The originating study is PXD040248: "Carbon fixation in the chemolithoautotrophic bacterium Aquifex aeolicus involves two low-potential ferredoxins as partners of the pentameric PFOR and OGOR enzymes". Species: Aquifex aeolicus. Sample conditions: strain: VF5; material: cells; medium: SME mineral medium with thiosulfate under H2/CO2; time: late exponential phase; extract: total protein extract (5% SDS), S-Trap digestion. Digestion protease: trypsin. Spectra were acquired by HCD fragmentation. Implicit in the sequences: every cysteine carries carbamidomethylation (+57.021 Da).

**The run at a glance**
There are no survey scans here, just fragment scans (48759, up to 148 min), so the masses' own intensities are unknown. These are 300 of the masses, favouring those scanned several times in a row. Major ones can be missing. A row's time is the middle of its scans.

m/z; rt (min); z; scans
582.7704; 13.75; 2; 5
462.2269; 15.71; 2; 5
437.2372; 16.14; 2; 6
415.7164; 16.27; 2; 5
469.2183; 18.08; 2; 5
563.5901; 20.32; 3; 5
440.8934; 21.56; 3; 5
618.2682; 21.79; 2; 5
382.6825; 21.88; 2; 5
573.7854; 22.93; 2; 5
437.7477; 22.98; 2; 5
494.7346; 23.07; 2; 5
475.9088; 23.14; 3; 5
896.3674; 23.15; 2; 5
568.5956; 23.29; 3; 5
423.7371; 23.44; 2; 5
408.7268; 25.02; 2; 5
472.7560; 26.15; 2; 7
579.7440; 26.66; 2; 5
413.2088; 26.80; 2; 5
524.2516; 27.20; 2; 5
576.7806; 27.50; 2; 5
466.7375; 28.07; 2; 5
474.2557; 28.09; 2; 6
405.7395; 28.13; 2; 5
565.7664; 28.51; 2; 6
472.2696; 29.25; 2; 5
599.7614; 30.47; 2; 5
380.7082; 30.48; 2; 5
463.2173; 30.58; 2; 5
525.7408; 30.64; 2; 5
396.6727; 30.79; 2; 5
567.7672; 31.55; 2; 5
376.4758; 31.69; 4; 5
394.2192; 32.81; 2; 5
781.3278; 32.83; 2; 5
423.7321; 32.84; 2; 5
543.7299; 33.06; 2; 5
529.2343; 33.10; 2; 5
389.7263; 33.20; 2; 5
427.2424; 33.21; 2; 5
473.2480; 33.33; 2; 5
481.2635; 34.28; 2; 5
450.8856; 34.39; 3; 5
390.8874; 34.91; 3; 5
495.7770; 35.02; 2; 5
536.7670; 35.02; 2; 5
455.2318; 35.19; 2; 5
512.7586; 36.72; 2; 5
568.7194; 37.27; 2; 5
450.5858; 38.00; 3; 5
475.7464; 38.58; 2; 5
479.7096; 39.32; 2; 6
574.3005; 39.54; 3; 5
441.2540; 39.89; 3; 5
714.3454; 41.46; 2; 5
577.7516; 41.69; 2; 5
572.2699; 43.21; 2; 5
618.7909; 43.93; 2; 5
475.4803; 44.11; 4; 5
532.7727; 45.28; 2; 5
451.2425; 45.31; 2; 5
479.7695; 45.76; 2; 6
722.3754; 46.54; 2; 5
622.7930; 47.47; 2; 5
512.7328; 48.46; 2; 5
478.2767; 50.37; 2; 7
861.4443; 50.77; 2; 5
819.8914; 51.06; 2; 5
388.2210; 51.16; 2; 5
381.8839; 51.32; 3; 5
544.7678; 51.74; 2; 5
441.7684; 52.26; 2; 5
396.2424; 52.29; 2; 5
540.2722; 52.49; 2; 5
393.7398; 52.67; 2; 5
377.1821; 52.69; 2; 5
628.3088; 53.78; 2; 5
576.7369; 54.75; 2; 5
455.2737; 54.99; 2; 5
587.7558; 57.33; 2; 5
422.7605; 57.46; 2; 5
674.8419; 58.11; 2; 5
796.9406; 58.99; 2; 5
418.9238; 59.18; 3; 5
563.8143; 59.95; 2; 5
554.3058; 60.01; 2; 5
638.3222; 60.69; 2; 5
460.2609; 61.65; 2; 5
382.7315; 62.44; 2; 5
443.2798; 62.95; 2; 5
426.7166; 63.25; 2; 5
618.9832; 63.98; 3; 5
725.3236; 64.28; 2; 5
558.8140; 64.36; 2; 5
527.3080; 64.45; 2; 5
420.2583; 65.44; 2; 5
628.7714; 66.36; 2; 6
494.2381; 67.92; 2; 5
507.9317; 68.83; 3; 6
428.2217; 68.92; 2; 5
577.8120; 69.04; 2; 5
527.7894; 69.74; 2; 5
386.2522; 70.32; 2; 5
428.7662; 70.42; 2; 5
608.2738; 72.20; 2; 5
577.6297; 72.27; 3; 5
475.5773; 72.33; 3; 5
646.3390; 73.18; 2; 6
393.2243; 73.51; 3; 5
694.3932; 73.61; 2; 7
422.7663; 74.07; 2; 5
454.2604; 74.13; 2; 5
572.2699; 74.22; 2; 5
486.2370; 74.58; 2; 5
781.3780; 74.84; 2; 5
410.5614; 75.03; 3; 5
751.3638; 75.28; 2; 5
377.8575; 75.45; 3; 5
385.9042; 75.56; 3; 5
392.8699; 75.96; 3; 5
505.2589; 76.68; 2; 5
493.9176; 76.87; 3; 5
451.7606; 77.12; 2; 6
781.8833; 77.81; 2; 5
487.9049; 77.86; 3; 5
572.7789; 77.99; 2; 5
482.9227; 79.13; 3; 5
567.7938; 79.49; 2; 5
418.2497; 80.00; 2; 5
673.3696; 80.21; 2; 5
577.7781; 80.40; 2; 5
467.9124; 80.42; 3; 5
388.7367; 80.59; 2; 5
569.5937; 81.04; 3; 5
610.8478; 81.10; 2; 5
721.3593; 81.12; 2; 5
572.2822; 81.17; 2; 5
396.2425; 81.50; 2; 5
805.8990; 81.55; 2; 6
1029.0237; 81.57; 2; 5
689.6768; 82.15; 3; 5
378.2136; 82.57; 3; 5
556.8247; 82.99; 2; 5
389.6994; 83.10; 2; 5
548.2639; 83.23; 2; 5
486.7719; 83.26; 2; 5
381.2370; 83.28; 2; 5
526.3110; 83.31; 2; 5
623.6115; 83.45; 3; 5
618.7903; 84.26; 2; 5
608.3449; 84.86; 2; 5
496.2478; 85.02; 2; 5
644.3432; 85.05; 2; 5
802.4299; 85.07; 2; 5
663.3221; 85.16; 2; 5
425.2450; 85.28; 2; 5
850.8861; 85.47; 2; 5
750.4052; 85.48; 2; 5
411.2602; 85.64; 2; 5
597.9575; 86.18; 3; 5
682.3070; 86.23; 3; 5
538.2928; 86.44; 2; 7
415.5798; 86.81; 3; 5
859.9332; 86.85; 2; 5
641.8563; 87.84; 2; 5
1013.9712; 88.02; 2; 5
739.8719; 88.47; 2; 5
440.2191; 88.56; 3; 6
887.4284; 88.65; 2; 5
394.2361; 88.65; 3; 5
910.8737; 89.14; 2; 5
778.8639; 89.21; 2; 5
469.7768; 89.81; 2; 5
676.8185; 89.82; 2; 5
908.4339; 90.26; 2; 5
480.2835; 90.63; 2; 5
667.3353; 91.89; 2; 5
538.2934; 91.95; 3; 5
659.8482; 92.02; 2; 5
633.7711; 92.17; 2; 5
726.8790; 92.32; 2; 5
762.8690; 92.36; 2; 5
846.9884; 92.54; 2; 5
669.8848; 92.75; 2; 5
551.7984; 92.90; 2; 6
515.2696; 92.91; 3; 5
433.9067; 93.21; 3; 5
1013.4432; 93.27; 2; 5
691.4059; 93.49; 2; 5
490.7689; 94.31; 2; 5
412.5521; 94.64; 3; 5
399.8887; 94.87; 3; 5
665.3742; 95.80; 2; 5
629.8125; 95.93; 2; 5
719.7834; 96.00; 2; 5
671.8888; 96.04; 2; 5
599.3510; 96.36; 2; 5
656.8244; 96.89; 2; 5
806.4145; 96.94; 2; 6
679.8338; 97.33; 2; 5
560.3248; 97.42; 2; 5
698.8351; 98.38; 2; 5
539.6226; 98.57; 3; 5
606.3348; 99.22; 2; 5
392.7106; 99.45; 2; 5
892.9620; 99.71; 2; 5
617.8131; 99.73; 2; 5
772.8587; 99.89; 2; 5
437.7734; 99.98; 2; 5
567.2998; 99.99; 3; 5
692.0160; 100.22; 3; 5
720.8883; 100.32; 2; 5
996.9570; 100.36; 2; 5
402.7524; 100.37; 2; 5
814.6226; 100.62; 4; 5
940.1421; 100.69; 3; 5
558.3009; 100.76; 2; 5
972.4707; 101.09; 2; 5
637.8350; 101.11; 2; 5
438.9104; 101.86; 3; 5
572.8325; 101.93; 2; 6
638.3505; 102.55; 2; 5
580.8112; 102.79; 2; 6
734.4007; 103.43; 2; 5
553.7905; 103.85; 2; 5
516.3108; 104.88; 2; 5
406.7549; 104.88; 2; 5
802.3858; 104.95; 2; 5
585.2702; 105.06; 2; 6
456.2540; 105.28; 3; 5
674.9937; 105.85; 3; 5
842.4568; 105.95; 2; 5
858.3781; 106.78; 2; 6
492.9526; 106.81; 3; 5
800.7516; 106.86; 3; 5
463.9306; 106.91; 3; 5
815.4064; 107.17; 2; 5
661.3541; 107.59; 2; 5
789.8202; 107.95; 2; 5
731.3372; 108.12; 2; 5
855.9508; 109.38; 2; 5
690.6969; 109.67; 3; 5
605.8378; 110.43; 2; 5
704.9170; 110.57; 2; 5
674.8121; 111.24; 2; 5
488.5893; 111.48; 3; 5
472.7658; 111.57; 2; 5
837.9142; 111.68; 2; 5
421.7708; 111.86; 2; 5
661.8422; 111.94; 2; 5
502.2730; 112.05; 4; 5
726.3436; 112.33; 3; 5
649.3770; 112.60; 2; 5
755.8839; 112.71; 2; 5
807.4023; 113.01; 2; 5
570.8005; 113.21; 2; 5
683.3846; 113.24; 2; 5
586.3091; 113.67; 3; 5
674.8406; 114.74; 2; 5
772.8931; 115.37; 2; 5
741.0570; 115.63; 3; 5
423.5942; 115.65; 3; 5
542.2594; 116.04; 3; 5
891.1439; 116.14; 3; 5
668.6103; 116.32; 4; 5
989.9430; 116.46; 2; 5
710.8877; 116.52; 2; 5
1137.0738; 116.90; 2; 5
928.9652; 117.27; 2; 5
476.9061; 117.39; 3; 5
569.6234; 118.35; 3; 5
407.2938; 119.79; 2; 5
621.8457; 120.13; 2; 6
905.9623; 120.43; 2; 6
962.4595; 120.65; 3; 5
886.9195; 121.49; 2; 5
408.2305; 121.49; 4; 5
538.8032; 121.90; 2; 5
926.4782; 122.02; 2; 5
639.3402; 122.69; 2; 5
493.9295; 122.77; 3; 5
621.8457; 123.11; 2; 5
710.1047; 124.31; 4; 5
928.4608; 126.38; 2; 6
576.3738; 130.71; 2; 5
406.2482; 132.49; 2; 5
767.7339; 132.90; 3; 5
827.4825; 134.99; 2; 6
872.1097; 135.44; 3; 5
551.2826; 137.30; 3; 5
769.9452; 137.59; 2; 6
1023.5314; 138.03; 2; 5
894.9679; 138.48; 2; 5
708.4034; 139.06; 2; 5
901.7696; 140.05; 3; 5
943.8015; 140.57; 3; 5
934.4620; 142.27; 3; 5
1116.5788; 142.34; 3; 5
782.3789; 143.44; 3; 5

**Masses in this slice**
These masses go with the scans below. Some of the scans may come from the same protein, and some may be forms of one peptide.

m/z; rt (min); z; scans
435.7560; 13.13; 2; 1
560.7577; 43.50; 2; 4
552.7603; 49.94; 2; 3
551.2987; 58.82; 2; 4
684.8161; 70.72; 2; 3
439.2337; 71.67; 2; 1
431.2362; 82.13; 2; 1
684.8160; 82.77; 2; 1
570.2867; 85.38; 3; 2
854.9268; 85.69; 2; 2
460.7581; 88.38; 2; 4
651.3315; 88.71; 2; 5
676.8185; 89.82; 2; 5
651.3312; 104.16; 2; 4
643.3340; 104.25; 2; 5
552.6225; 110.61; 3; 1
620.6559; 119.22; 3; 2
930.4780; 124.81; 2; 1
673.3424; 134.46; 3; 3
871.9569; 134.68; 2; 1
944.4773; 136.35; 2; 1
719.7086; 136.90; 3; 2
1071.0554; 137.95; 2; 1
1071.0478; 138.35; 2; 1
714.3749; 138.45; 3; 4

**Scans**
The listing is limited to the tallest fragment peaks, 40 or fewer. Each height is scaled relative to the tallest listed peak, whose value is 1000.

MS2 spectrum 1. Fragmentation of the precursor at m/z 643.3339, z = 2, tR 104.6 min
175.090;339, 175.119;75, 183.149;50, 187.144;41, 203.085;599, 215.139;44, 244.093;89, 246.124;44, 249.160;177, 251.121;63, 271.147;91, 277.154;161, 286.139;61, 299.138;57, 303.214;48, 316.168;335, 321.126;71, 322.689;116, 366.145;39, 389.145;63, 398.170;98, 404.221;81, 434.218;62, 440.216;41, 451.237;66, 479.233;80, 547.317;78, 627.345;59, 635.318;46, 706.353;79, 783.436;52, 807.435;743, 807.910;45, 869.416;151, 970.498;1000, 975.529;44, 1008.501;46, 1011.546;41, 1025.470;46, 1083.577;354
Assignments: 175.119 [y1]; 547.317 [y5]; 322.689 [y6^2]; 807.435 [y7]; 404.221 [y7^2]; 970.498 [y8]; 1083.577 [y9]; 203.085 [b2]; 316.168 [b3]; 479.233 [b4]; 627.345 [y6-NH3]; 175.090 [a2]; 451.237 [a4]; 187.144 [int. LT-CO]; 215.139 [int. LT]; 249.160 [int. IY-CO]; 277.154 [int. IY]; 440.216 [int. IYY]
Putative IDs:
- AMIYYPLTTGR (prob. 99%)
From: Peroxiredoxin (aq_858, O67024)

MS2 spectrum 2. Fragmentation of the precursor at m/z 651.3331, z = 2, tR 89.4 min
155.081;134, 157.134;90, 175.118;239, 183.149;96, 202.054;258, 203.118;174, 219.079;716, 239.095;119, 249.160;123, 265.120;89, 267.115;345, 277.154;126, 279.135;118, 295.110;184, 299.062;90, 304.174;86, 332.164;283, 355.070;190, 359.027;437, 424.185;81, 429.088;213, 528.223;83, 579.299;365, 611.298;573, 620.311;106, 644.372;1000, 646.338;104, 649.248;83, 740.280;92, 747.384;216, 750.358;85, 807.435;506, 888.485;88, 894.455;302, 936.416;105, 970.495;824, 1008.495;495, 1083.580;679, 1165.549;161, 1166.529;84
Compared with scan 1, this peptide measures about 16.00 Da heavier. Shared peaks include that scan's y1, y7, y8 and y9. Shifted by that mass: scan 1's b2 to 219.079, b3 to 332.164.
Assignments: 175.118 [y1]; 644.372 [y6]; 807.435 [y7]; 970.495 [y8]; 1083.580 [y9]; 219.079 [b2]; 332.164 [b3]; 155.081 [b2-CH4SO]; 249.160 [int. IY-CO]; 277.154 [int. IY]; 424.185 [int. YYP]
Putative IDs:
- AM[Oxidation]IYYPLTTGR (prob. 99%)
From: Peroxiredoxin (aq_858, O67024)
Further peaks fit a co-eluting peptide: M[Oxidation]FNFTEEQIK, charge 2, m/z 651.81; its peaks: 295.110 [b2]; 646.338 [y5]; 747.384 [y6]; 894.455 [y7]; 1008.495 [y8]

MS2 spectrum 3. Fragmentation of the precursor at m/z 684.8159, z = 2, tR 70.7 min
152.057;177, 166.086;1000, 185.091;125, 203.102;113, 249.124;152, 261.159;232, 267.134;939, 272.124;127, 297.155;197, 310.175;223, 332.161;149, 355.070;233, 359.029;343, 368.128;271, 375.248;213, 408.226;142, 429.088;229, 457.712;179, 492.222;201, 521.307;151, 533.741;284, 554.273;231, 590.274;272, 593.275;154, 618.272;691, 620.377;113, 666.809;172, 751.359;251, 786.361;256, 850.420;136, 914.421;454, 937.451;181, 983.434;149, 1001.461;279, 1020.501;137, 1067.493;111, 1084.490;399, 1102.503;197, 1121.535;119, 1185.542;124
Assignments: 166.086 [y1]; 267.134 [y2]; 751.359 [y7]; 368.128 [b3]; 618.272 [b5]; 786.361 [b7]; 914.421 [b8]; 457.712 [b8^2]; 1001.461 [b9]; 1102.503 [b10]; 249.124 [y2-H2O]; 554.273 [b5-CH4SO]; 850.420 [b8-CH4SO]; 937.451 [b9-CH4SO]; 983.434 [b9-H2O]; 492.222 [b9-H2O^2]; 1084.490 [b10-H2O]; 1185.542 [b11-H2O]; 593.275 [b11-H2O^2]; 590.274 [a5]; 185.091 [int. TT-H2O]; 203.102 [int. TT]; 297.155 [int. PAQ]
Putative IDs:
- YGM[Oxidation]IHPAQSTTF (prob. 99%)
From: Peroxiredoxin (aq_858, O67024)

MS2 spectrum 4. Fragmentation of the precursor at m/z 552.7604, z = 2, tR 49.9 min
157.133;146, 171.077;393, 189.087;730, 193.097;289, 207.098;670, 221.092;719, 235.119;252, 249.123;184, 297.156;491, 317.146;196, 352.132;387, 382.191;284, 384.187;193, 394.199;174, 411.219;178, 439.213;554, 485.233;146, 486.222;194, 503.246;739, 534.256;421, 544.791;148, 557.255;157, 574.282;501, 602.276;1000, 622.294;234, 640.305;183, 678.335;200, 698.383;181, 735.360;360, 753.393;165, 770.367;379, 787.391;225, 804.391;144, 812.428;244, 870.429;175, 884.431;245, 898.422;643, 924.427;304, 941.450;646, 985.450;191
Assignments: 207.098 [y2]; 503.246 [y5]; 640.305 [y6]; 753.393 [y7]; 884.431 [y8]; 941.450 [y9]; 221.092 [b2]; 352.132 [b3]; 602.276 [b5]; 770.367 [b7]; 898.422 [b8]; 985.450 [b9]; 189.087 [y2-H2O]; 317.146 [y3-H2O]; 485.233 [y5-H2O]; 486.222 [y5-NH3]; 622.294 [y6-H2O]; 924.427 [y9-NH3]; 193.097 [a2]; 574.282 [a5]; 870.429 [a8]; 235.119 [int. HP]; 297.156 [int. PAQ]; 382.191 [int. MIH]; 384.187 [int. PAQS]; 439.213 [int. GMIH]
Putative IDs:
- YGMIHPAQST (prob. 99%)
From: Peroxiredoxin (aq_858, O67024)

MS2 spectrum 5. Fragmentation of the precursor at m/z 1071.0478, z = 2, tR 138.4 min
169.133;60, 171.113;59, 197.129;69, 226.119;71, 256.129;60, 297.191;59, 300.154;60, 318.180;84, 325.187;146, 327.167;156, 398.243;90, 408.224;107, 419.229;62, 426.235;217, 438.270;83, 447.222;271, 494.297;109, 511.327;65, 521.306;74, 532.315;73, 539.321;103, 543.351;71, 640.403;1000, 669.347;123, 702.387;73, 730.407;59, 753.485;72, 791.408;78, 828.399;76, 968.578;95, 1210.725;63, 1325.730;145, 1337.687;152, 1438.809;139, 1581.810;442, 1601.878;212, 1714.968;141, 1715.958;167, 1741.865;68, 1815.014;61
Assignments: 828.399 [y7]; 1337.687 [y12]; 669.347 [y12^2]; 1581.810 [y14]; 791.408 [y14^2]; 318.180 [b3]; 447.222 [b4]; 419.229 [a4]; 300.154 [int. GIE]
Putative IDs:
- FGIEIPFPIIADHNMEVAK (prob. 75%)
From: Peroxiredoxin (aq_858, O67024), if the peptide is right

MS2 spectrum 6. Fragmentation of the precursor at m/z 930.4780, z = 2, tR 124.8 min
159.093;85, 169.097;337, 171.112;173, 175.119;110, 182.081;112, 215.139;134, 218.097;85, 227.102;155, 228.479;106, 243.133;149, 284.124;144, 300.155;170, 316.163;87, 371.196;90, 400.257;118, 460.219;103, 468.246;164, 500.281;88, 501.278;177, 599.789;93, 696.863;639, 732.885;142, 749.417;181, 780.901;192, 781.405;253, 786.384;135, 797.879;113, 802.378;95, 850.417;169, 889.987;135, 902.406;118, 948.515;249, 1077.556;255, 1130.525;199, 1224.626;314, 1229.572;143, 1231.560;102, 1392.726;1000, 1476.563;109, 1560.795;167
Assignments: 400.257 [y4]; 749.417 [y7]; 948.515 [y9]; 1077.556 [y10]; 1224.626 [y11]; 1392.726 [y13]; 696.863 [y13^2]; 1560.795 [y15]; 780.901 [y15^2]; 171.112 [b2]; 300.155 [b3]; 468.246 [b5]; 169.097 [int. PA]; 227.102 [int. EP]; 284.124 [int. GEP]; 316.163 [int. PAF]; 781.405 [y15^2 isotope]
Putative IDs:
- LGEPAPAFEAQTTFGPVK (prob. 90%)
From: Peroxiredoxin (aq_858, O67024)

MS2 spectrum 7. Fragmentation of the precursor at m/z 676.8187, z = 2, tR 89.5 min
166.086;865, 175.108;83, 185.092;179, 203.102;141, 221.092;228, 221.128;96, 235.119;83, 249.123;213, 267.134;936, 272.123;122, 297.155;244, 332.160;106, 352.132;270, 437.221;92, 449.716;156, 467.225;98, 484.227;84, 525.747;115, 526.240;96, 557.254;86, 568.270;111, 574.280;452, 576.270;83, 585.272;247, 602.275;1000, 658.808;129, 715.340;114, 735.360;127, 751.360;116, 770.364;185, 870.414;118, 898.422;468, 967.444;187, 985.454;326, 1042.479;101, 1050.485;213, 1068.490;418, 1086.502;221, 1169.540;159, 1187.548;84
Compared with scan 3, the neutral mass is about 15.99 Da lighter. Recurring here: that scan's y1, y2 and y7. Moved by the same mass, divided by the ion's charge: scan 3's b3 to 352.132, b5 to 602.275, b7 to 770.364, b8 to 898.422, b8^2 to 449.716.
Assignments: 166.086 [y1]; 267.134 [y2]; 751.360 [y7]; 221.092 [b2]; 352.132 [b3]; 602.275 [b5]; 770.364 [b7]; 898.422 [b8]; 449.716 [b8^2]; 985.454 [b9]; 1086.502 [b10]; 1187.548 [b11]; 249.123 [y2-H2O]; 870.414 [y8-H2O]; 967.444 [b9-H2O]; 484.227 [b9-H2O^2]; 1068.490 [b10-H2O]; 1169.540 [b11-H2O]; 585.272 [b11-H2O^2]; 574.280 [a5]; 175.108 [int. TT-CO]; 185.092 [int. TT-H2O]; 203.102 [int. TT]; 235.119 [int. HP]; 297.155 [int. PAQ]
Putative IDs:
- YGMIHPAQSTTF (prob. 99%)
From: Peroxiredoxin (aq_858, O67024)

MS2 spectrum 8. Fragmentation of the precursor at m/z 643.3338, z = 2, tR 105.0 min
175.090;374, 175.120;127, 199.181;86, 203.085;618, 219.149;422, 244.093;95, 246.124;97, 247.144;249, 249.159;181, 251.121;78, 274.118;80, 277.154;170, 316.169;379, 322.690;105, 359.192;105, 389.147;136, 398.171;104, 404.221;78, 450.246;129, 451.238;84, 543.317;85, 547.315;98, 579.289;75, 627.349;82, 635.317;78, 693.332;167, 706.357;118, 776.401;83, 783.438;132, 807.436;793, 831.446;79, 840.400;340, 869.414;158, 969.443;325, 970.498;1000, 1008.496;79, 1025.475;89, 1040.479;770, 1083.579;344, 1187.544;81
Same precursor as scan 1 and at about the same time. Recurring here: scan 1's b3, y1, y5, y6^2, y7, y7^2, y8 and y9.
Assignments: 175.120 [y1]; 547.315 [y5]; 322.690 [y6^2]; 807.436 [y7]; 404.221 [y7^2]; 970.498 [y8]; 1083.579 [y9]; 203.085 [b2]; 316.169 [b3]; 627.349 [y6-NH3]; 175.090 [a2]; 249.159 [int. IY-CO]; 277.154 [int. IY]
Putative IDs:
- AMIYYPLTTGR (prob. 99%)
From: Peroxiredoxin (aq_858, O67024)
Further peaks fit a co-eluting peptide: VFAEFNEGFAR, charge 2, m/z 643.81; its peaks: 247.144 [b2]; 450.246 [y4]; 579.289 [y5]; 693.332 [y6]; 840.400 [y7]; 969.443 [y8]; 1040.479 [y9]; 1187.544 [y10]

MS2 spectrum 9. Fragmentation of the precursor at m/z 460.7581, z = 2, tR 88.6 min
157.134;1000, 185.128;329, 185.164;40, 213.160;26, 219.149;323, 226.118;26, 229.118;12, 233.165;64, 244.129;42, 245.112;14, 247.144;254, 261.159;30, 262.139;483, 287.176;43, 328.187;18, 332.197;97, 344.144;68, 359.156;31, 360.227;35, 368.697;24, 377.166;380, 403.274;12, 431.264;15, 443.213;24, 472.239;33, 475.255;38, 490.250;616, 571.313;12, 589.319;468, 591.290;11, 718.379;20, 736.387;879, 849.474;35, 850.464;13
Assignments: 262.139 [y2]; 377.166 [y3]; 490.250 [y4]; 589.319 [y5]; 736.387 [y6]; 368.697 [y6^2]; 849.474 [y7]; 185.128 [b2]; 332.197 [b3]; 431.264 [b4]; 244.129 [y2-H2O]; 245.112 [y2-NH3]; 359.156 [y3-H2O]; 472.239 [y4-H2O]; 571.313 [y5-H2O]; 718.379 [y6-H2O]; 157.134 [a2]; 185.164 [int. VI-CO]; 213.160 [int. VI]; 219.149 [int. FV-CO]; 229.118 [int. ID]; 233.165 [int. LF-CO]; 247.144 [int. FV]; 261.159 [int. LF]; 328.187 [int. VID]; 344.144 [int. IDD]; 360.227 [int. LFV]; 443.213 [int. VIDD]; 475.255 [int. FVID]
Putative IDs:
- ALFVIDDK (prob. 99%)
From: Peroxiredoxin (aq_858, O67024)

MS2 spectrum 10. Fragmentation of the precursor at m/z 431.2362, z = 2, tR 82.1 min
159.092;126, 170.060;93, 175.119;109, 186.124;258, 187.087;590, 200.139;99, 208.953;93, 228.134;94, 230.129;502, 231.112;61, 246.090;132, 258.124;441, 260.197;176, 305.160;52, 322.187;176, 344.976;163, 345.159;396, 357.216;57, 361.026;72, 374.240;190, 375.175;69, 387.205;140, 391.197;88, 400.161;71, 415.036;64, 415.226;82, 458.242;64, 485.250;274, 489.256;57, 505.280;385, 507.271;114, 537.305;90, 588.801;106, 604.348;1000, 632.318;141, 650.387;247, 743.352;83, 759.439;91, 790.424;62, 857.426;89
Assignments: 260.197 [y2]; 374.240 [y3]; 505.280 [y4]; 604.348 [y5]; 790.424 [y6]; 258.124 [b2]; 357.216 [y3-NH3]; 387.205 [y6-NH3^2]; 230.129 [a2]; 200.139 [int. NI-CO]; 228.134 [int. NI]; 246.090 [int. MN]; 345.159 [int. VMN]; 458.242 [int. VMNI]; 159.092 [imm(W)]
Putative IDs:
- AWVMNIK (prob. 99%)
From: Peroxiredoxin (aq_858, O67024)

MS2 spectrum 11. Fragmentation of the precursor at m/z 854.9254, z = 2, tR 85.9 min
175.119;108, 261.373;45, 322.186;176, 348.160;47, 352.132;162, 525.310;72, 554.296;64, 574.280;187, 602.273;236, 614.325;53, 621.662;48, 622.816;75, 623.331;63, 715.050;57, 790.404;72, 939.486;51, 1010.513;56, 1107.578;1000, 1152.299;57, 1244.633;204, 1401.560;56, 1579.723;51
Relative to scan 7, this peptide measures about 356.21 Da heavier. Recurring here: that scan's b3 and b5. Shifted by that mass: scan 7's y7 to 1107.578 (y10 here).
Assignments: 175.119 [y1]; 939.486 [y8]; 1010.513 [y9]; 1107.578 [y10]; 554.296 [y10^2]; 1244.633 [y11]; 622.816 [y11^2]; 352.132 [b3]; 602.273 [b5]; 574.280 [a5]
Putative IDs:
- YGMIHPAQSTTFTVR (prob. 90%)
From: Peroxiredoxin (aq_858, O67024)

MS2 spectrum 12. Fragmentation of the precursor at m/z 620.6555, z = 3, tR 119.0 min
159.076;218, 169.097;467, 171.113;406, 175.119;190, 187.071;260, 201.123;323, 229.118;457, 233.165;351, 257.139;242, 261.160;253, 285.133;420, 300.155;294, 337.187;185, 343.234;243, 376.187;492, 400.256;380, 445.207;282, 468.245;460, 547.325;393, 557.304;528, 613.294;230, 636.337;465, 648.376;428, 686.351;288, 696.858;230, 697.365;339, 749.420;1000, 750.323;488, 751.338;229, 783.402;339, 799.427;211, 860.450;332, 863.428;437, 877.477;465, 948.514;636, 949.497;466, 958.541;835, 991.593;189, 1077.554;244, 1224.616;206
Same neutral mass as scan 6, in a different charge state, but 6 min earlier. Recurring here: that scan's b3, b5, y4, y7, y9, y10, y11 and y13^2.
Assignments: 343.234 [y3]; 400.256 [y4]; 547.325 [y5]; 648.376 [y6]; 749.420 [y7]; 877.477 [y8]; 948.514 [y9]; 1077.554 [y10]; 1224.616 [y11]; 696.858 [y13^2]; 171.113 [b2]; 300.155 [b3]; 468.245 [b5]; 636.337 [b7]; 783.402 [b8]; 860.450 [y8-NH3]; 159.076 [int. GE-CO]; 169.097 [int. PA]; 187.071 [int. GE]; 337.187 [int. PAPA]; 445.207 [int. PAFE]; 613.294 [int. PAPAFE]; 697.365 [y13^2 isotope]
Putative IDs:
- LGEPAPAFEAQTTFGPVK (prob. 99%)
From: Peroxiredoxin (aq_858, O67024)

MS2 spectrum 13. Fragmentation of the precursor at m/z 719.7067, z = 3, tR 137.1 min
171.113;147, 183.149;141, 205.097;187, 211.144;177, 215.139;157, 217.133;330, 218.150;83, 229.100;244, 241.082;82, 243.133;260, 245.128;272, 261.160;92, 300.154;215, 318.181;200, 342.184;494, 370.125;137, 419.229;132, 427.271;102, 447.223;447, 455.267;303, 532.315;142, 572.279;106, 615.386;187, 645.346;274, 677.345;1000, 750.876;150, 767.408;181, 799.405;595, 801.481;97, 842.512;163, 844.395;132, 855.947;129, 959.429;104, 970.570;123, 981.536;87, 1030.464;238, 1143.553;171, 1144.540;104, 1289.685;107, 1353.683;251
Assignments: 218.150 [y2]; 844.395 [y7]; 959.429 [y8]; 1030.464 [y9]; 1143.553 [y10]; 572.279 [y10^2]; 1353.683 [y12]; 677.345 [y12^2]; 750.876 [y13^2]; 799.405 [y14^2]; 855.947 [y15^2]; 205.097 [b2]; 318.181 [b3]; 447.223 [b4]; 1289.685 [y12-CH4SO]; 645.346 [y12-CH4SO^2]; 767.408 [y14-CH4SO^2]; 419.229 [a4]; 171.113 [int. GI]; 183.149 [int. IP-CO]; 211.144 [int. IP]; 215.139 [int. IE-CO]; 217.133 [int. PF-CO]; 243.133 [int. IE]; 245.128 [int. PF]; 300.154 [int. GIE]; 342.184 [int. PFP]; 455.267 [int. IPFP]
Putative IDs:
- FGIEIPFPIIADHNM[Oxidation]EVAK (prob. 99%)
From: Peroxiredoxin (aq_858, O67024)

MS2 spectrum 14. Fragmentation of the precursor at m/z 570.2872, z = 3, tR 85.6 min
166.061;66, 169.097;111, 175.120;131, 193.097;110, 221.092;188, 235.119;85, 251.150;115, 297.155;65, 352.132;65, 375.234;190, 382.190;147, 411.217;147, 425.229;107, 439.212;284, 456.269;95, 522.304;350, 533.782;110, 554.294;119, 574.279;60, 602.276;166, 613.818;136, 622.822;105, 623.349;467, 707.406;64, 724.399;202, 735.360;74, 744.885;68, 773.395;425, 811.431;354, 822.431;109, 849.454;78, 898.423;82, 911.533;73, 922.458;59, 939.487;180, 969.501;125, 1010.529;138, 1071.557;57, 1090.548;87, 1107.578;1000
The same neutral mass as scan 11, in a different charge state and at about the same time. Recurring here: scan 11's b3, b5, y1, y8, y9, y10, y10^2 and y11^2.
Assignments: 175.120 [y1]; 375.234 [y3]; 522.304 [y4]; 623.349 [y5]; 724.399 [y6]; 811.431 [y7]; 939.487 [y8]; 1010.529 [y9]; 1107.578 [y10]; 554.294 [y10^2]; 622.822 [y11^2]; 744.885 [y13^2]; 773.395 [y14^2]; 221.092 [b2]; 352.132 [b3]; 602.276 [b5]; 898.423 [b8]; 922.458 [y8-NH3]; 1090.548 [y10-NH3]; 613.818 [y11-H2O^2]; 193.097 [a2]; 574.279 [a5]; 169.097 [int. PA]; 235.119 [int. HP]; 251.150 [int. IH]; 297.155 [int. PAQ]; 382.190 [int. MIH]; 439.212 [int. GMIH]
Putative IDs:
- YGMIHPAQSTTFTVR (prob. 99%)
From: Peroxiredoxin (aq_858, O67024)

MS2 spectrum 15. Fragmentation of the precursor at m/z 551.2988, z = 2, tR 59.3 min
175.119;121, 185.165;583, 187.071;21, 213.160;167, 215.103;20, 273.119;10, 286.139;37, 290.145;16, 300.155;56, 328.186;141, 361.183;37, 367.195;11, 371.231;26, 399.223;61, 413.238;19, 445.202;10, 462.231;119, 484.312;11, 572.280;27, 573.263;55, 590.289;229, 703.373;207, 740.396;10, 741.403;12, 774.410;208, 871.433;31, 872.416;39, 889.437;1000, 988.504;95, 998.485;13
Assignments: 175.119 [y1]; 290.145 [y2]; 361.183 [y3]; 462.231 [y4]; 590.289 [y5]; 703.373 [y6]; 774.410 [y7]; 889.437 [y8]; 988.504 [y9]; 213.160 [b2]; 328.186 [b3]; 399.223 [b4]; 273.119 [y2-NH3]; 445.202 [y4-NH3]; 572.280 [y5-H2O]; 573.263 [y5-NH3]; 871.433 [y8-H2O]; 872.416 [y8-NH3]; 185.165 [a2]; 371.231 [a4]; 187.071 [int. DA]; 215.103 [int. VD]; 286.139 [int. VDA]; 300.155 [int. DAL]
Putative IDs:
- LVDALQTADR (prob. 99%)
From: Peroxiredoxin (aq_858, O67024)

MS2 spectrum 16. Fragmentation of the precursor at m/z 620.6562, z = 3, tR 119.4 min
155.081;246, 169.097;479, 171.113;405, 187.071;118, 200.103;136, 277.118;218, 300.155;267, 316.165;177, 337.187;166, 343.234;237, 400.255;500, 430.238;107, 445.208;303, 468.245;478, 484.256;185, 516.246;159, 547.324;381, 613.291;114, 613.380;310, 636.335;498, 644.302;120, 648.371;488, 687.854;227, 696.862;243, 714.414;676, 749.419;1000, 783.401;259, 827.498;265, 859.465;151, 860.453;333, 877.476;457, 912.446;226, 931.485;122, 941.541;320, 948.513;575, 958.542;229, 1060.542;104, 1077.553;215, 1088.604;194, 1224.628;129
The same precursor as scan 12 and at about the same time. Recurring here: that scan's y5, y6, y7, y8, y9, y10, y11 and y13^2.
Assignments: 343.234 [y3]; 400.255 [y4]; 547.324 [y5]; 648.371 [y6]; 749.419 [y7]; 877.476 [y8]; 948.513 [y9]; 1077.553 [y10]; 1224.628 [y11]; 696.862 [y13^2]; 171.113 [b2]; 300.155 [b3]; 468.245 [b5]; 636.335 [b7]; 783.401 [b8]; 912.446 [b9]; 859.465 [y8-H2O]; 860.453 [y8-NH3]; 430.238 [y8-H2O^2]; 931.485 [y9-NH3]; 687.854 [y13-H2O^2]; 155.081 [int. GP]; 169.097 [int. PA]; 187.071 [int. GE]; 200.103 [int. AQ]; 277.118 [int. FE]; 316.165 [int. PAF]; 337.187 [int. PAPA]; 445.208 [int. PAFE]; 484.256 [int. PAPAF]; 516.246 [int. PAFEA]; 644.302 [int. PAFEAQ]
Putative IDs:
- LGEPAPAFEAQTTFGPVK (prob. 99%)
From: Peroxiredoxin (aq_858, O67024)

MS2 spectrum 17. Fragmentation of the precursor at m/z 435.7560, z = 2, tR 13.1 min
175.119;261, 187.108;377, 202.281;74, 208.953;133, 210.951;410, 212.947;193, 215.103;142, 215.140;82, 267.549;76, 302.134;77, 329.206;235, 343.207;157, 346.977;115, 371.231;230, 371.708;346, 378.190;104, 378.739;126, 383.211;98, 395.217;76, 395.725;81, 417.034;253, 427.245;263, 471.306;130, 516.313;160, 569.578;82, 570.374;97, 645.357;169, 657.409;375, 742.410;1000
Assignments: 175.119 [y1]; 516.313 [y4]; 645.357 [y5]; 742.410 [y6]; 371.708 [y6^2]; 427.245 [prec-NH3^2]
Putative IDs:
- KPEEIVR (prob. 98%)
From: Ribosomal RNA small subunit methyltransferase G (rsmG, O67522)
Further peaks fit a co-eluting peptide: DVSVKPAR, charge 2, m/z 436.25; its peaks: 215.103 [b2]; 302.134 [b3]; 343.207 [y3]; 471.306 [y4]; 570.374 [y5]; 657.409 [y6]

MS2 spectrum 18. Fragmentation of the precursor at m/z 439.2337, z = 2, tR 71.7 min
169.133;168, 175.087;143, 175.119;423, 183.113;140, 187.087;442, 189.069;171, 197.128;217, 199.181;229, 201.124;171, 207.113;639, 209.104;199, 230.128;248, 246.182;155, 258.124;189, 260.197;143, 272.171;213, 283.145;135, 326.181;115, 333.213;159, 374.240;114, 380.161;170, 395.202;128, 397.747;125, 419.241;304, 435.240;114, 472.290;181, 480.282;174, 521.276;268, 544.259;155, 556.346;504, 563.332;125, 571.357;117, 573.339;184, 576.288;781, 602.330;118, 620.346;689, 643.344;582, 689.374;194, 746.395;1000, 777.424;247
Compared with scan 10, the neutral mass is about 16.00 Da heavier. Shared peaks include that scan's b2, y2 and y3. Moved by the same mass: scan 10's y4 to 521.276, y5 to 620.346.
Assignments: 260.197 [y2]; 374.240 [y3]; 521.276 [y4]; 620.346 [y5]; 258.124 [b2]; 556.346 [y5-CH4SO]; 395.202 [y6-NH3^2]; 230.128 [a2]
Putative IDs:
- AWVM[Oxidation]NIK (prob. 98%)
From: Peroxiredoxin (aq_858, O67024)

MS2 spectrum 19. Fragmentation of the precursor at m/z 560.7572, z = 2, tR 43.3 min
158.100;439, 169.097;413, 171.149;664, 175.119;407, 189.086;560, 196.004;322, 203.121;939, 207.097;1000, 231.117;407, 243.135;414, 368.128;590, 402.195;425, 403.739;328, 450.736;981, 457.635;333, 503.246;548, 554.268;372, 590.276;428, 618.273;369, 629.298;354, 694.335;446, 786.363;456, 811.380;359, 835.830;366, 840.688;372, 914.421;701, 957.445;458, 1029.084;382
Compared with scan 4, this peptide measures about 15.99 Da heavier. Recurring here: that scan's y2 and y5. Moved by the same mass: scan 4's b3 to 368.128, b5 to 618.273, b7 to 786.363, b8 to 914.421, y9 to 957.445.
Assignments: 207.097 [y2]; 503.246 [y5]; 957.445 [y9]; 368.128 [b3]; 618.273 [b5]; 786.363 [b7]; 914.421 [b8]; 189.086 [y2-H2O]; 590.276 [a5]
Putative IDs:
- YGM[Oxidation]IHPAQST (prob. 99%)
From: Peroxiredoxin (aq_858, O67024)

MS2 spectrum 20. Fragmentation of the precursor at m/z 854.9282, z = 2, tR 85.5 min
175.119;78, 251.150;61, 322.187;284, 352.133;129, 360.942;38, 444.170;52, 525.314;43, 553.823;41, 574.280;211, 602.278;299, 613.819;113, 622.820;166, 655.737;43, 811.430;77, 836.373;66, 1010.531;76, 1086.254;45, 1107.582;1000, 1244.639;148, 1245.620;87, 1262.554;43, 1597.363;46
Same neutral mass as scan 14, at another charge and at about the same time. Shared peaks include scan 14's b3, b5, y1, y7, y9, y10 and y11^2.
Assignments: 175.119 [y1]; 811.430 [y7]; 1010.531 [y9]; 1107.582 [y10]; 1244.639 [y11]; 622.820 [y11^2]; 352.133 [b3]; 602.278 [b5]; 613.819 [y11-H2O^2]; 574.280 [a5]; 251.150 [int. IH]
Putative IDs:
- YGMIHPAQSTTFTVR (prob. 90%)
From: Peroxiredoxin (aq_858, O67024)

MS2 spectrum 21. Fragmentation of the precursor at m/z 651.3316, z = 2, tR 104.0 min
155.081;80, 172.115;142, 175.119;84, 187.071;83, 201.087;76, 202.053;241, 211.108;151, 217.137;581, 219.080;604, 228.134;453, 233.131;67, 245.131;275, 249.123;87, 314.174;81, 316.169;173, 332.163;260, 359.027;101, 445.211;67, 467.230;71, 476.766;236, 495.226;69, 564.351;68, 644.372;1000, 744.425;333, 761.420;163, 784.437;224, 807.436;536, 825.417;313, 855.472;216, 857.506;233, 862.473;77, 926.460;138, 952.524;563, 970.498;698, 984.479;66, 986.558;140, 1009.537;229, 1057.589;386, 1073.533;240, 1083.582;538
Same precursor as scan 2, but 15 min later. The peaks in common include scan 2's b2, b3, y1, y6, y7, y8 and y9.
Assignments: 175.119 [y1]; 644.372 [y6]; 807.436 [y7]; 970.498 [y8]; 1083.582 [y9]; 219.080 [b2]; 332.163 [b3]; 495.226 [b4]; 314.174 [y6-NH3^2]; 155.081 [b2-CH4SO]; 467.230 [a4]
Putative IDs:
- AM[Oxidation]IYYPLTTGR (prob. 99%)
From: Peroxiredoxin (aq_858, O67024)
Further peaks fit a co-eluting peptide: MLAELGENVVVK, charge 2, m/z 651.36; its peaks: 245.131 [b2]; 316.169 [b3]; 445.211 [b4]; 744.425 [y7]; 857.506 [y8]; 1057.589 [y10]

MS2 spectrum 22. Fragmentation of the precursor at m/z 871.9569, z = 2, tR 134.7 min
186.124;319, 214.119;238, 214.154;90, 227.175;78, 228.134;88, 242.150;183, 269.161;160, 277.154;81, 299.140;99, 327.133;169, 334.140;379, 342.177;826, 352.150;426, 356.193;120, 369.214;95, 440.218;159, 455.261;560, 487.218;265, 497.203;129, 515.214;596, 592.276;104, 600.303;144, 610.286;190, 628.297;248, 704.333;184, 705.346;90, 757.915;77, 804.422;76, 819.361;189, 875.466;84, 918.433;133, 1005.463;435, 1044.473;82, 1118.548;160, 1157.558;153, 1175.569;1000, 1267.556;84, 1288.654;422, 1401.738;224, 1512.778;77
Assignments: 269.161 [y2]; 356.193 [y3]; 704.333 [y6]; 819.361 [y7]; 918.433 [y8]; 1005.463 [y9]; 1118.548 [y10]; 1175.569 [y11]; 1288.654 [y12]; 1401.738 [y13]; 214.119 [b2]; 342.177 [b3]; 455.261 [b4]; 1157.558 [y11-H2O]; 1512.778 [y14-NH3]; 186.124 [a2]; 214.154 [int. QL-CO]; 227.175 [int. LI]; 228.134 [int. VQ]; 242.150 [int. QL]
Putative IDs:
- NVQLIGLSVDSNFSHI (prob. 99%)
From: Peroxiredoxin (aq_858, O67024)

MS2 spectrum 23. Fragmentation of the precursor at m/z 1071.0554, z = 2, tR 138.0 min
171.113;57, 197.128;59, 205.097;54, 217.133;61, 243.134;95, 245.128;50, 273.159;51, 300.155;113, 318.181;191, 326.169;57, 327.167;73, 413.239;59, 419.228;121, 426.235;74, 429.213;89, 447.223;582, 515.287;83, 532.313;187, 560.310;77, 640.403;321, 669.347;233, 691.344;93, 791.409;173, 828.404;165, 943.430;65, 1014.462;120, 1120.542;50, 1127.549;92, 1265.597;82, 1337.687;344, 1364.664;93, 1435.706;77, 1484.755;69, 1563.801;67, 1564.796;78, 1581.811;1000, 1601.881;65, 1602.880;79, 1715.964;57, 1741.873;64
Relative to scan 13, the neutral mass is about 16.00 Da lighter. Shared peaks include that scan's b2, b3 and b4. Shifted by that mass: that scan's y7 to 828.404, y8 to 943.430, y9 to 1014.462, y10 to 1127.549, y12 to 1337.687.
Assignments: 691.344 [y6]; 828.404 [y7]; 943.430 [y8]; 1014.462 [y9]; 1127.549 [y10]; 1337.687 [y12]; 669.347 [y12^2]; 1484.755 [y13]; 1581.811 [y14]; 791.409 [y14^2]; 205.097 [b2]; 318.181 [b3]; 447.223 [b4]; 560.310 [b5]; 1563.801 [y14-H2O]; 429.213 [b4-H2O]; 419.228 [a4]; 532.313 [a5]; 171.113 [int. GI]; 217.133 [int. PF-CO]; 243.134 [int. IE]; 245.128 [int. PF]; 300.155 [int. GIE]; 413.239 [int. GIEI]; 1564.796 [y14-H2O isotope]
Putative IDs:
- FGIEIPFPIIADHNMEVAK (prob. 99%)
From: Peroxiredoxin (aq_858, O67024)
Further peaks fit a co-eluting peptide: TPGAVIYLDEINTLPPSLVK, charge 2, m/z 1070.60; its peaks: 327.167 [b4]; 426.235 [b5]; 640.403 [y6]; 1601.881 [y14]

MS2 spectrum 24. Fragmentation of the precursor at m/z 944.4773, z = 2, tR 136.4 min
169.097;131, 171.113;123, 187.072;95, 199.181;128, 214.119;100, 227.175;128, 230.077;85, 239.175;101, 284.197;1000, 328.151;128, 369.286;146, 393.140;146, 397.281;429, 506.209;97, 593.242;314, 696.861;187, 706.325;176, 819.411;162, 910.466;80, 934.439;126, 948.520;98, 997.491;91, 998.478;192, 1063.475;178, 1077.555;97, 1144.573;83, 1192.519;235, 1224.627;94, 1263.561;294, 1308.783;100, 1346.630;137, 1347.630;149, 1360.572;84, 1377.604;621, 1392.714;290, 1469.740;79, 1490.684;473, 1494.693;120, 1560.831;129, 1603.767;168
Assignments: 948.520 [y9]; 1077.555 [y10]; 1224.627 [y11]; 1392.714 [y13]; 696.861 [y13^2]; 328.151 [b3]; 171.113 [a2]
Putative IDs:
- [Formyl]-LGEPAPAFEAQTTFGPVK (prob. 25%)
From: Peroxiredoxin (aq_858, O67024), if the peptide is right

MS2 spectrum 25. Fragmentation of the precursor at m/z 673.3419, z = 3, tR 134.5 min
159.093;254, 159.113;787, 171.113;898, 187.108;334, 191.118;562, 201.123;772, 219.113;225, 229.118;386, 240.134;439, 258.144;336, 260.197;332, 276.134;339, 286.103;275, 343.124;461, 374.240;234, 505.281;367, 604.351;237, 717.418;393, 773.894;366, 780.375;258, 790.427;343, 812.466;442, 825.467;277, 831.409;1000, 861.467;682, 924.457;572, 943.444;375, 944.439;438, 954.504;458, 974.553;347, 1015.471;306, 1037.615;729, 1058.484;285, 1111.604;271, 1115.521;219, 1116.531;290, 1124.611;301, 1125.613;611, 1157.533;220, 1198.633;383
Compared with scan 10, this peptide measures about 1156.55 Da heavier. The peaks in common include scan 10's y2, y3, y4, y5 and y6.
Assignments: 260.197 [y2]; 374.240 [y3]; 505.281 [y4]; 604.351 [y5]; 790.427 [y6]; 861.467 [y7]; 974.553 [y8]; 1111.604 [y9]; 1198.633 [y10]; 773.894 [y13^2]; 831.409 [y14^2]; 924.457 [y16^2]; 171.113 [b2]; 258.144 [b3]; 240.134 [b3-H2O]; 159.113 [int. SV-CO]; 187.108 [int. SV]; 201.123 [int. LS]; 159.093 [imm(W)]
Putative IDs:
- GLSVDSNFSHIAWVMNIK (prob. 99%)
From: Peroxiredoxin (aq_858, O67024)

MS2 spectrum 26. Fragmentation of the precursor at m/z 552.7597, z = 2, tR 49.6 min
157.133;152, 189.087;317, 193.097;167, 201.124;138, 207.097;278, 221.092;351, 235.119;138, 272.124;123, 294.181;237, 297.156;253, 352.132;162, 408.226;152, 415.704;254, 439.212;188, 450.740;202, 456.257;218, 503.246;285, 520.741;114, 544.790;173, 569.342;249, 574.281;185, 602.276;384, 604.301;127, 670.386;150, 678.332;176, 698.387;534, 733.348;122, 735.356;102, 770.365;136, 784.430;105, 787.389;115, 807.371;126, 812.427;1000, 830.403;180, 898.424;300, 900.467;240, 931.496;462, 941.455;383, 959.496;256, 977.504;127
Same precursor as scan 4 and at about the same time. Shared peaks include that scan's b2, b3, b5, b7, b8, y2, y5 and y9.
Assignments: 207.097 [y2]; 503.246 [y5]; 941.455 [y9]; 221.092 [b2]; 352.132 [b3]; 602.276 [b5]; 770.365 [b7]; 898.424 [b8]; 189.087 [y2-H2O]; 193.097 [a2]; 574.281 [a5]; 297.156 [int. PAQ]; 439.212 [int. GMIH]
Putative IDs:
- YGMIHPAQST (prob. 99%)
From: Peroxiredoxin (aq_858, O67024)

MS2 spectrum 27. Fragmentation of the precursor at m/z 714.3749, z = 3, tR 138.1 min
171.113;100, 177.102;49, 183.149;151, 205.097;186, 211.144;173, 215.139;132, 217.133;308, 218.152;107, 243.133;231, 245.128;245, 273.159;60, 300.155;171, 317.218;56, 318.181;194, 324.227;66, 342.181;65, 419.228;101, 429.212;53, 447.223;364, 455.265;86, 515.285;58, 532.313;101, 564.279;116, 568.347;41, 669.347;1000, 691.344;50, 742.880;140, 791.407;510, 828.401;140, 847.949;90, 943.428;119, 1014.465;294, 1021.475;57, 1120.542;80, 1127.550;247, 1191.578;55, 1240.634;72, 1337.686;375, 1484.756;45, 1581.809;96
The same neutral mass as scan 23, in a different charge state and at about the same time. The peaks in common include that scan's y8, y9, y10, y12, y12^2, y13, y14 and y14^2.
Assignments: 218.152 [y2]; 317.218 [y3]; 691.344 [y6]; 828.401 [y7]; 943.428 [y8]; 1014.465 [y9]; 1127.550 [y10]; 564.279 [y10^2]; 1240.634 [y11]; 1337.686 [y12]; 669.347 [y12^2]; 1484.756 [y13]; 742.880 [y13^2]; 1581.809 [y14]; 791.407 [y14^2]; 847.949 [y15^2]; 205.097 [b2]; 318.181 [b3]; 447.223 [b4]; 429.212 [b4-H2O]; 177.102 [a2]; 419.228 [a4]; 171.113 [int. GI]; 183.149 [int. IP-CO]; 211.144 [int. IP]; 215.139 [int. IE-CO]; 217.133 [int. PF-CO]; 243.133 [int. IE]; 245.128 [int. PF]; 300.155 [int. GIE]; 324.227 [int. PII]; 342.181 [int. PFP]; 455.265 [int. IPFP]; 568.347 [int. PFPII]
Putative IDs:
- FGIEIPFPIIADHNMEVAK (prob. 99%)
From: Peroxiredoxin (aq_858, O67024)

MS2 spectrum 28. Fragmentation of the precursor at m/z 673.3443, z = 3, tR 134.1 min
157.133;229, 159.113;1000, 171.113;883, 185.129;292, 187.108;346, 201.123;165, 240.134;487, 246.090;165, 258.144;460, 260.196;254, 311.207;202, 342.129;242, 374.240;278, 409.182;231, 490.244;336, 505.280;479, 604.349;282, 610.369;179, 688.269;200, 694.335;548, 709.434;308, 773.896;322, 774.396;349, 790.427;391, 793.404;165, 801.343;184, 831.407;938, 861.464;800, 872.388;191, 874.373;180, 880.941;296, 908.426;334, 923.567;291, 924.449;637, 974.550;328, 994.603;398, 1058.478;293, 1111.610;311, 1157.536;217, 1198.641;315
The same precursor as scan 25 and at about the same time. The peaks in common include scan 25's y5, y6, y7, y8, y9, y10, y13^2 and y14^2.
Assignments: 260.196 [y2]; 374.240 [y3]; 505.280 [y4]; 604.349 [y5]; 790.427 [y6]; 861.464 [y7]; 974.550 [y8]; 1111.610 [y9]; 1198.641 [y10]; 773.896 [y13^2]; 831.407 [y14^2]; 880.941 [y15^2]; 171.113 [b2]; 258.144 [b3]; 240.134 [b3-H2O]; 157.133 [int. IA-CO]; 159.113 [int. SV-CO]; 185.129 [int. IA]; 187.108 [int. SV]; 201.123 [int. LS]; 246.090 [int. MN]; 774.396 [y13^2 isotope]
Putative IDs:
- GLSVDSNFSHIAWVMNIK (prob. 99%)
From: Peroxiredoxin (aq_858, O67024)

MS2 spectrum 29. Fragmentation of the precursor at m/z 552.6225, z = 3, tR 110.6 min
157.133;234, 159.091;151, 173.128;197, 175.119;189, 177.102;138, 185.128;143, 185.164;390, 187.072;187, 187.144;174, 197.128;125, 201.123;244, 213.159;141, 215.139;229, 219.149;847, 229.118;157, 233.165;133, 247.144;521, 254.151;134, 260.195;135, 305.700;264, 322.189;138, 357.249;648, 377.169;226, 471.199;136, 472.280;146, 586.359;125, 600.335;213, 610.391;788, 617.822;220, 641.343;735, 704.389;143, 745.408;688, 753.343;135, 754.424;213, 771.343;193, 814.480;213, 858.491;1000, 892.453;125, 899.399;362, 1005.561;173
Assignments: 260.195 [y2]; 357.249 [y3]; 610.391 [y6]; 305.700 [y6^2]; 814.480 [y8]; 471.199 [b4]; 771.343 [b8]; 899.399 [b10]; 377.169 [b8-H2O^2]; 254.151 [int. PGV]
Putative IDs:
- HFADVGSGAGFPGVPLK (prob. 90%)
From: Ribosomal RNA small subunit methyltransferase G (rsmG, O67522)

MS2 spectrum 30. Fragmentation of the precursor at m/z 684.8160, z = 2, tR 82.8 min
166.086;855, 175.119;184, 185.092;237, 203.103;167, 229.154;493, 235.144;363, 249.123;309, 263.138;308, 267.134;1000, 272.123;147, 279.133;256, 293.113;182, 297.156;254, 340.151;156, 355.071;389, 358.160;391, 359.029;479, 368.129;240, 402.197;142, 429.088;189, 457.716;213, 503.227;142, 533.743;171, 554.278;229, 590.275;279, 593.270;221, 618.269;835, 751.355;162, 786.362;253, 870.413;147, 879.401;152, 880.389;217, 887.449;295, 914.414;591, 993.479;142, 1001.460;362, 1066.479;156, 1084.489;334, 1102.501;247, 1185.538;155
Same precursor as scan 3, but 12 min later. Shared peaks include scan 3's b7, b8, b8^2, b9, b10, y1, y2 and y7.
Assignments: 166.086 [y1]; 267.134 [y2]; 751.355 [y7]; 368.129 [b3]; 618.269 [b5]; 358.160 [b6^2]; 786.362 [b7]; 914.414 [b8]; 457.716 [b8^2]; 1001.460 [b9]; 1102.501 [b10]; 249.123 [y2-H2O]; 870.413 [y8-H2O]; 1084.489 [b10-H2O]; 1185.538 [b11-H2O]; 593.270 [b11-H2O^2]; 590.275 [a5]; 185.092 [int. TT-H2O]; 203.103 [int. TT]; 297.156 [int. PAQ]
Putative IDs:
- YGM[Oxidation]IHPAQSTTF (prob. 99%)
From: Peroxiredoxin (aq_858, O67024)

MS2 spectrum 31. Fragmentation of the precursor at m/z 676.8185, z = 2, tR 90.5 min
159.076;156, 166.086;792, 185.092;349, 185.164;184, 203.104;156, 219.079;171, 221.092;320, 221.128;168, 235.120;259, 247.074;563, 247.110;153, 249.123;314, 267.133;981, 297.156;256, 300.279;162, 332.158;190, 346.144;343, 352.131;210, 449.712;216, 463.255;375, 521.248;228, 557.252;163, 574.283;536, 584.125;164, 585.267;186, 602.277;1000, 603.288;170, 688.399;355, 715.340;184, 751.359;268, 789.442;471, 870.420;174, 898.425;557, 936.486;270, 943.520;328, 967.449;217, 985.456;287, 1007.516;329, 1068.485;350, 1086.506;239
The same precursor as scan 7. Recurring here: that scan's b5, b8, b8^2, b9, b10, y1, y2 and y7.
Assignments: 166.086 [y1]; 267.133 [y2]; 751.359 [y7]; 221.092 [b2]; 352.131 [b3]; 602.277 [b5]; 898.425 [b8]; 449.712 [b8^2]; 985.456 [b9]; 1086.506 [b10]; 249.123 [y2-H2O]; 870.420 [y8-H2O]; 967.449 [b9-H2O]; 1068.485 [b10-H2O]; 585.267 [b11-H2O^2]; 574.283 [a5]; 185.092 [int. TT-H2O]; 203.104 [int. TT]; 235.120 [int. HP]; 297.156 [int. PAQ]
Putative IDs:
- YGMIHPAQSTTF (prob. 99%)
From: Peroxiredoxin (aq_858, O67024)

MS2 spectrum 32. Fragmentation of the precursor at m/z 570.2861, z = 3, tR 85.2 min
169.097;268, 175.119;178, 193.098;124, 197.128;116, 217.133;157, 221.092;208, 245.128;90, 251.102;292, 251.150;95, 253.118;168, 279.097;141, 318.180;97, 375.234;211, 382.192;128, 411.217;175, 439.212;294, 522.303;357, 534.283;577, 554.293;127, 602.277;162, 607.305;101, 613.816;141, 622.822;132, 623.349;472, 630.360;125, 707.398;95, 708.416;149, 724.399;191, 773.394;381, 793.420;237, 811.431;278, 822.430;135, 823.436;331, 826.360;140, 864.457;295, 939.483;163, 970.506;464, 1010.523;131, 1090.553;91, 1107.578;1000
Same neutral mass as scan 11, at another charge. Recurring here: scan 11's b5, y1, y8, y9, y10, y10^2 and y11^2.
Assignments: 175.119 [y1]; 375.234 [y3]; 522.303 [y4]; 623.349 [y5]; 724.399 [y6]; 811.431 [y7]; 939.483 [y8]; 1010.523 [y9]; 1107.578 [y10]; 554.293 [y10^2]; 622.822 [y11^2]; 773.394 [y14^2]; 221.092 [b2]; 602.277 [b5]; 793.420 [y7-H2O]; 1090.553 [y10-NH3]; 613.816 [y11-H2O^2]; 193.098 [a2]; 169.097 [int. PA]; 251.150 [int. IH]; 382.192 [int. MIH]; 439.212 [int. GMIH]
Putative IDs:
- YGMIHPAQSTTFTVR (prob. 99%)
From: Peroxiredoxin (aq_858, O67024)

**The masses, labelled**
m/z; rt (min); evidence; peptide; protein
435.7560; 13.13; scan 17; KPEEIVR; rsmG
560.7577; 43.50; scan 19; YGM[Oxidation]IHPAQST; aq_858
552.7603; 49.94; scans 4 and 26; YGMIHPAQST; aq_858
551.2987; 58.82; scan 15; LVDALQTADR; aq_858
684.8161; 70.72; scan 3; YGM[Oxidation]IHPAQSTTF; aq_858
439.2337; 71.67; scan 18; AWVM[Oxidation]NIK; aq_858
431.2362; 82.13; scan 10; AWVMNIK; aq_858
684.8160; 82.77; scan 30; YGM[Oxidation]IHPAQSTTF; aq_858
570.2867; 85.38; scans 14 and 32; YGMIHPAQSTTFTVR; aq_858
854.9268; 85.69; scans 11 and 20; YGMIHPAQSTTFTVR; aq_858
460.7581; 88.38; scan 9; ALFVIDDK; aq_858
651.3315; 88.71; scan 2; AM[Oxidation]IYYPLTTGR; aq_858
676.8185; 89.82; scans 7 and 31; YGMIHPAQSTTF; aq_858
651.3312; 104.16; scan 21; AM[Oxidation]IYYPLTTGR; aq_858
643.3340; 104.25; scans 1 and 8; AMIYYPLTTGR; aq_858
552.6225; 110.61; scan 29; HFADVGSGAGFPGVPLK; rsmG
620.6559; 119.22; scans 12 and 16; LGEPAPAFEAQTTFGPVK; aq_858
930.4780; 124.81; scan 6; LGEPAPAFEAQTTFGPVK; aq_858
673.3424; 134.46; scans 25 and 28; GLSVDSNFSHIAWVMNIK; aq_858
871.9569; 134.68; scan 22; NVQLIGLSVDSNFSHI; aq_858
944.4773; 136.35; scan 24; [Formyl]-LGEPAPAFEAQTTFGPVK (only a guess); aq_858, if the peptide is right
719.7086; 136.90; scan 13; FGIEIPFPIIADHNM[Oxidation]EVAK; aq_858
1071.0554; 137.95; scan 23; FGIEIPFPIIADHNMEVAK; aq_858
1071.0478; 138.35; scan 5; FGIEIPFPIIADHNMEVAK (uncertain); aq_858, if the peptide is right
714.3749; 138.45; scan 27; FGIEIPFPIIADHNMEVAK; aq_858

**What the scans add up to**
- Scans 1, 2, 3, 4, 6, 7, 8, 9, 10, 11, 12, 13, 14, 15, 16, 18, 19, 20, 21, 22, 23, 25, 26, 27, 28, 30, 31 and 32: 11 peptides of Peroxiredoxin (aq_858, O67024). These scans cover residues 9-26, 67-89, 92-110, 112-134, 139-149 and 157-166 of its 222 residues. Scans 5 and 24 may belong here too.
- Scans 17 and 29: 2 peptides of Ribosomal RNA small subunit methyltransferase G (rsmG, O67522). These scans cover residues 42-48 and 72-88 of its 196 residues.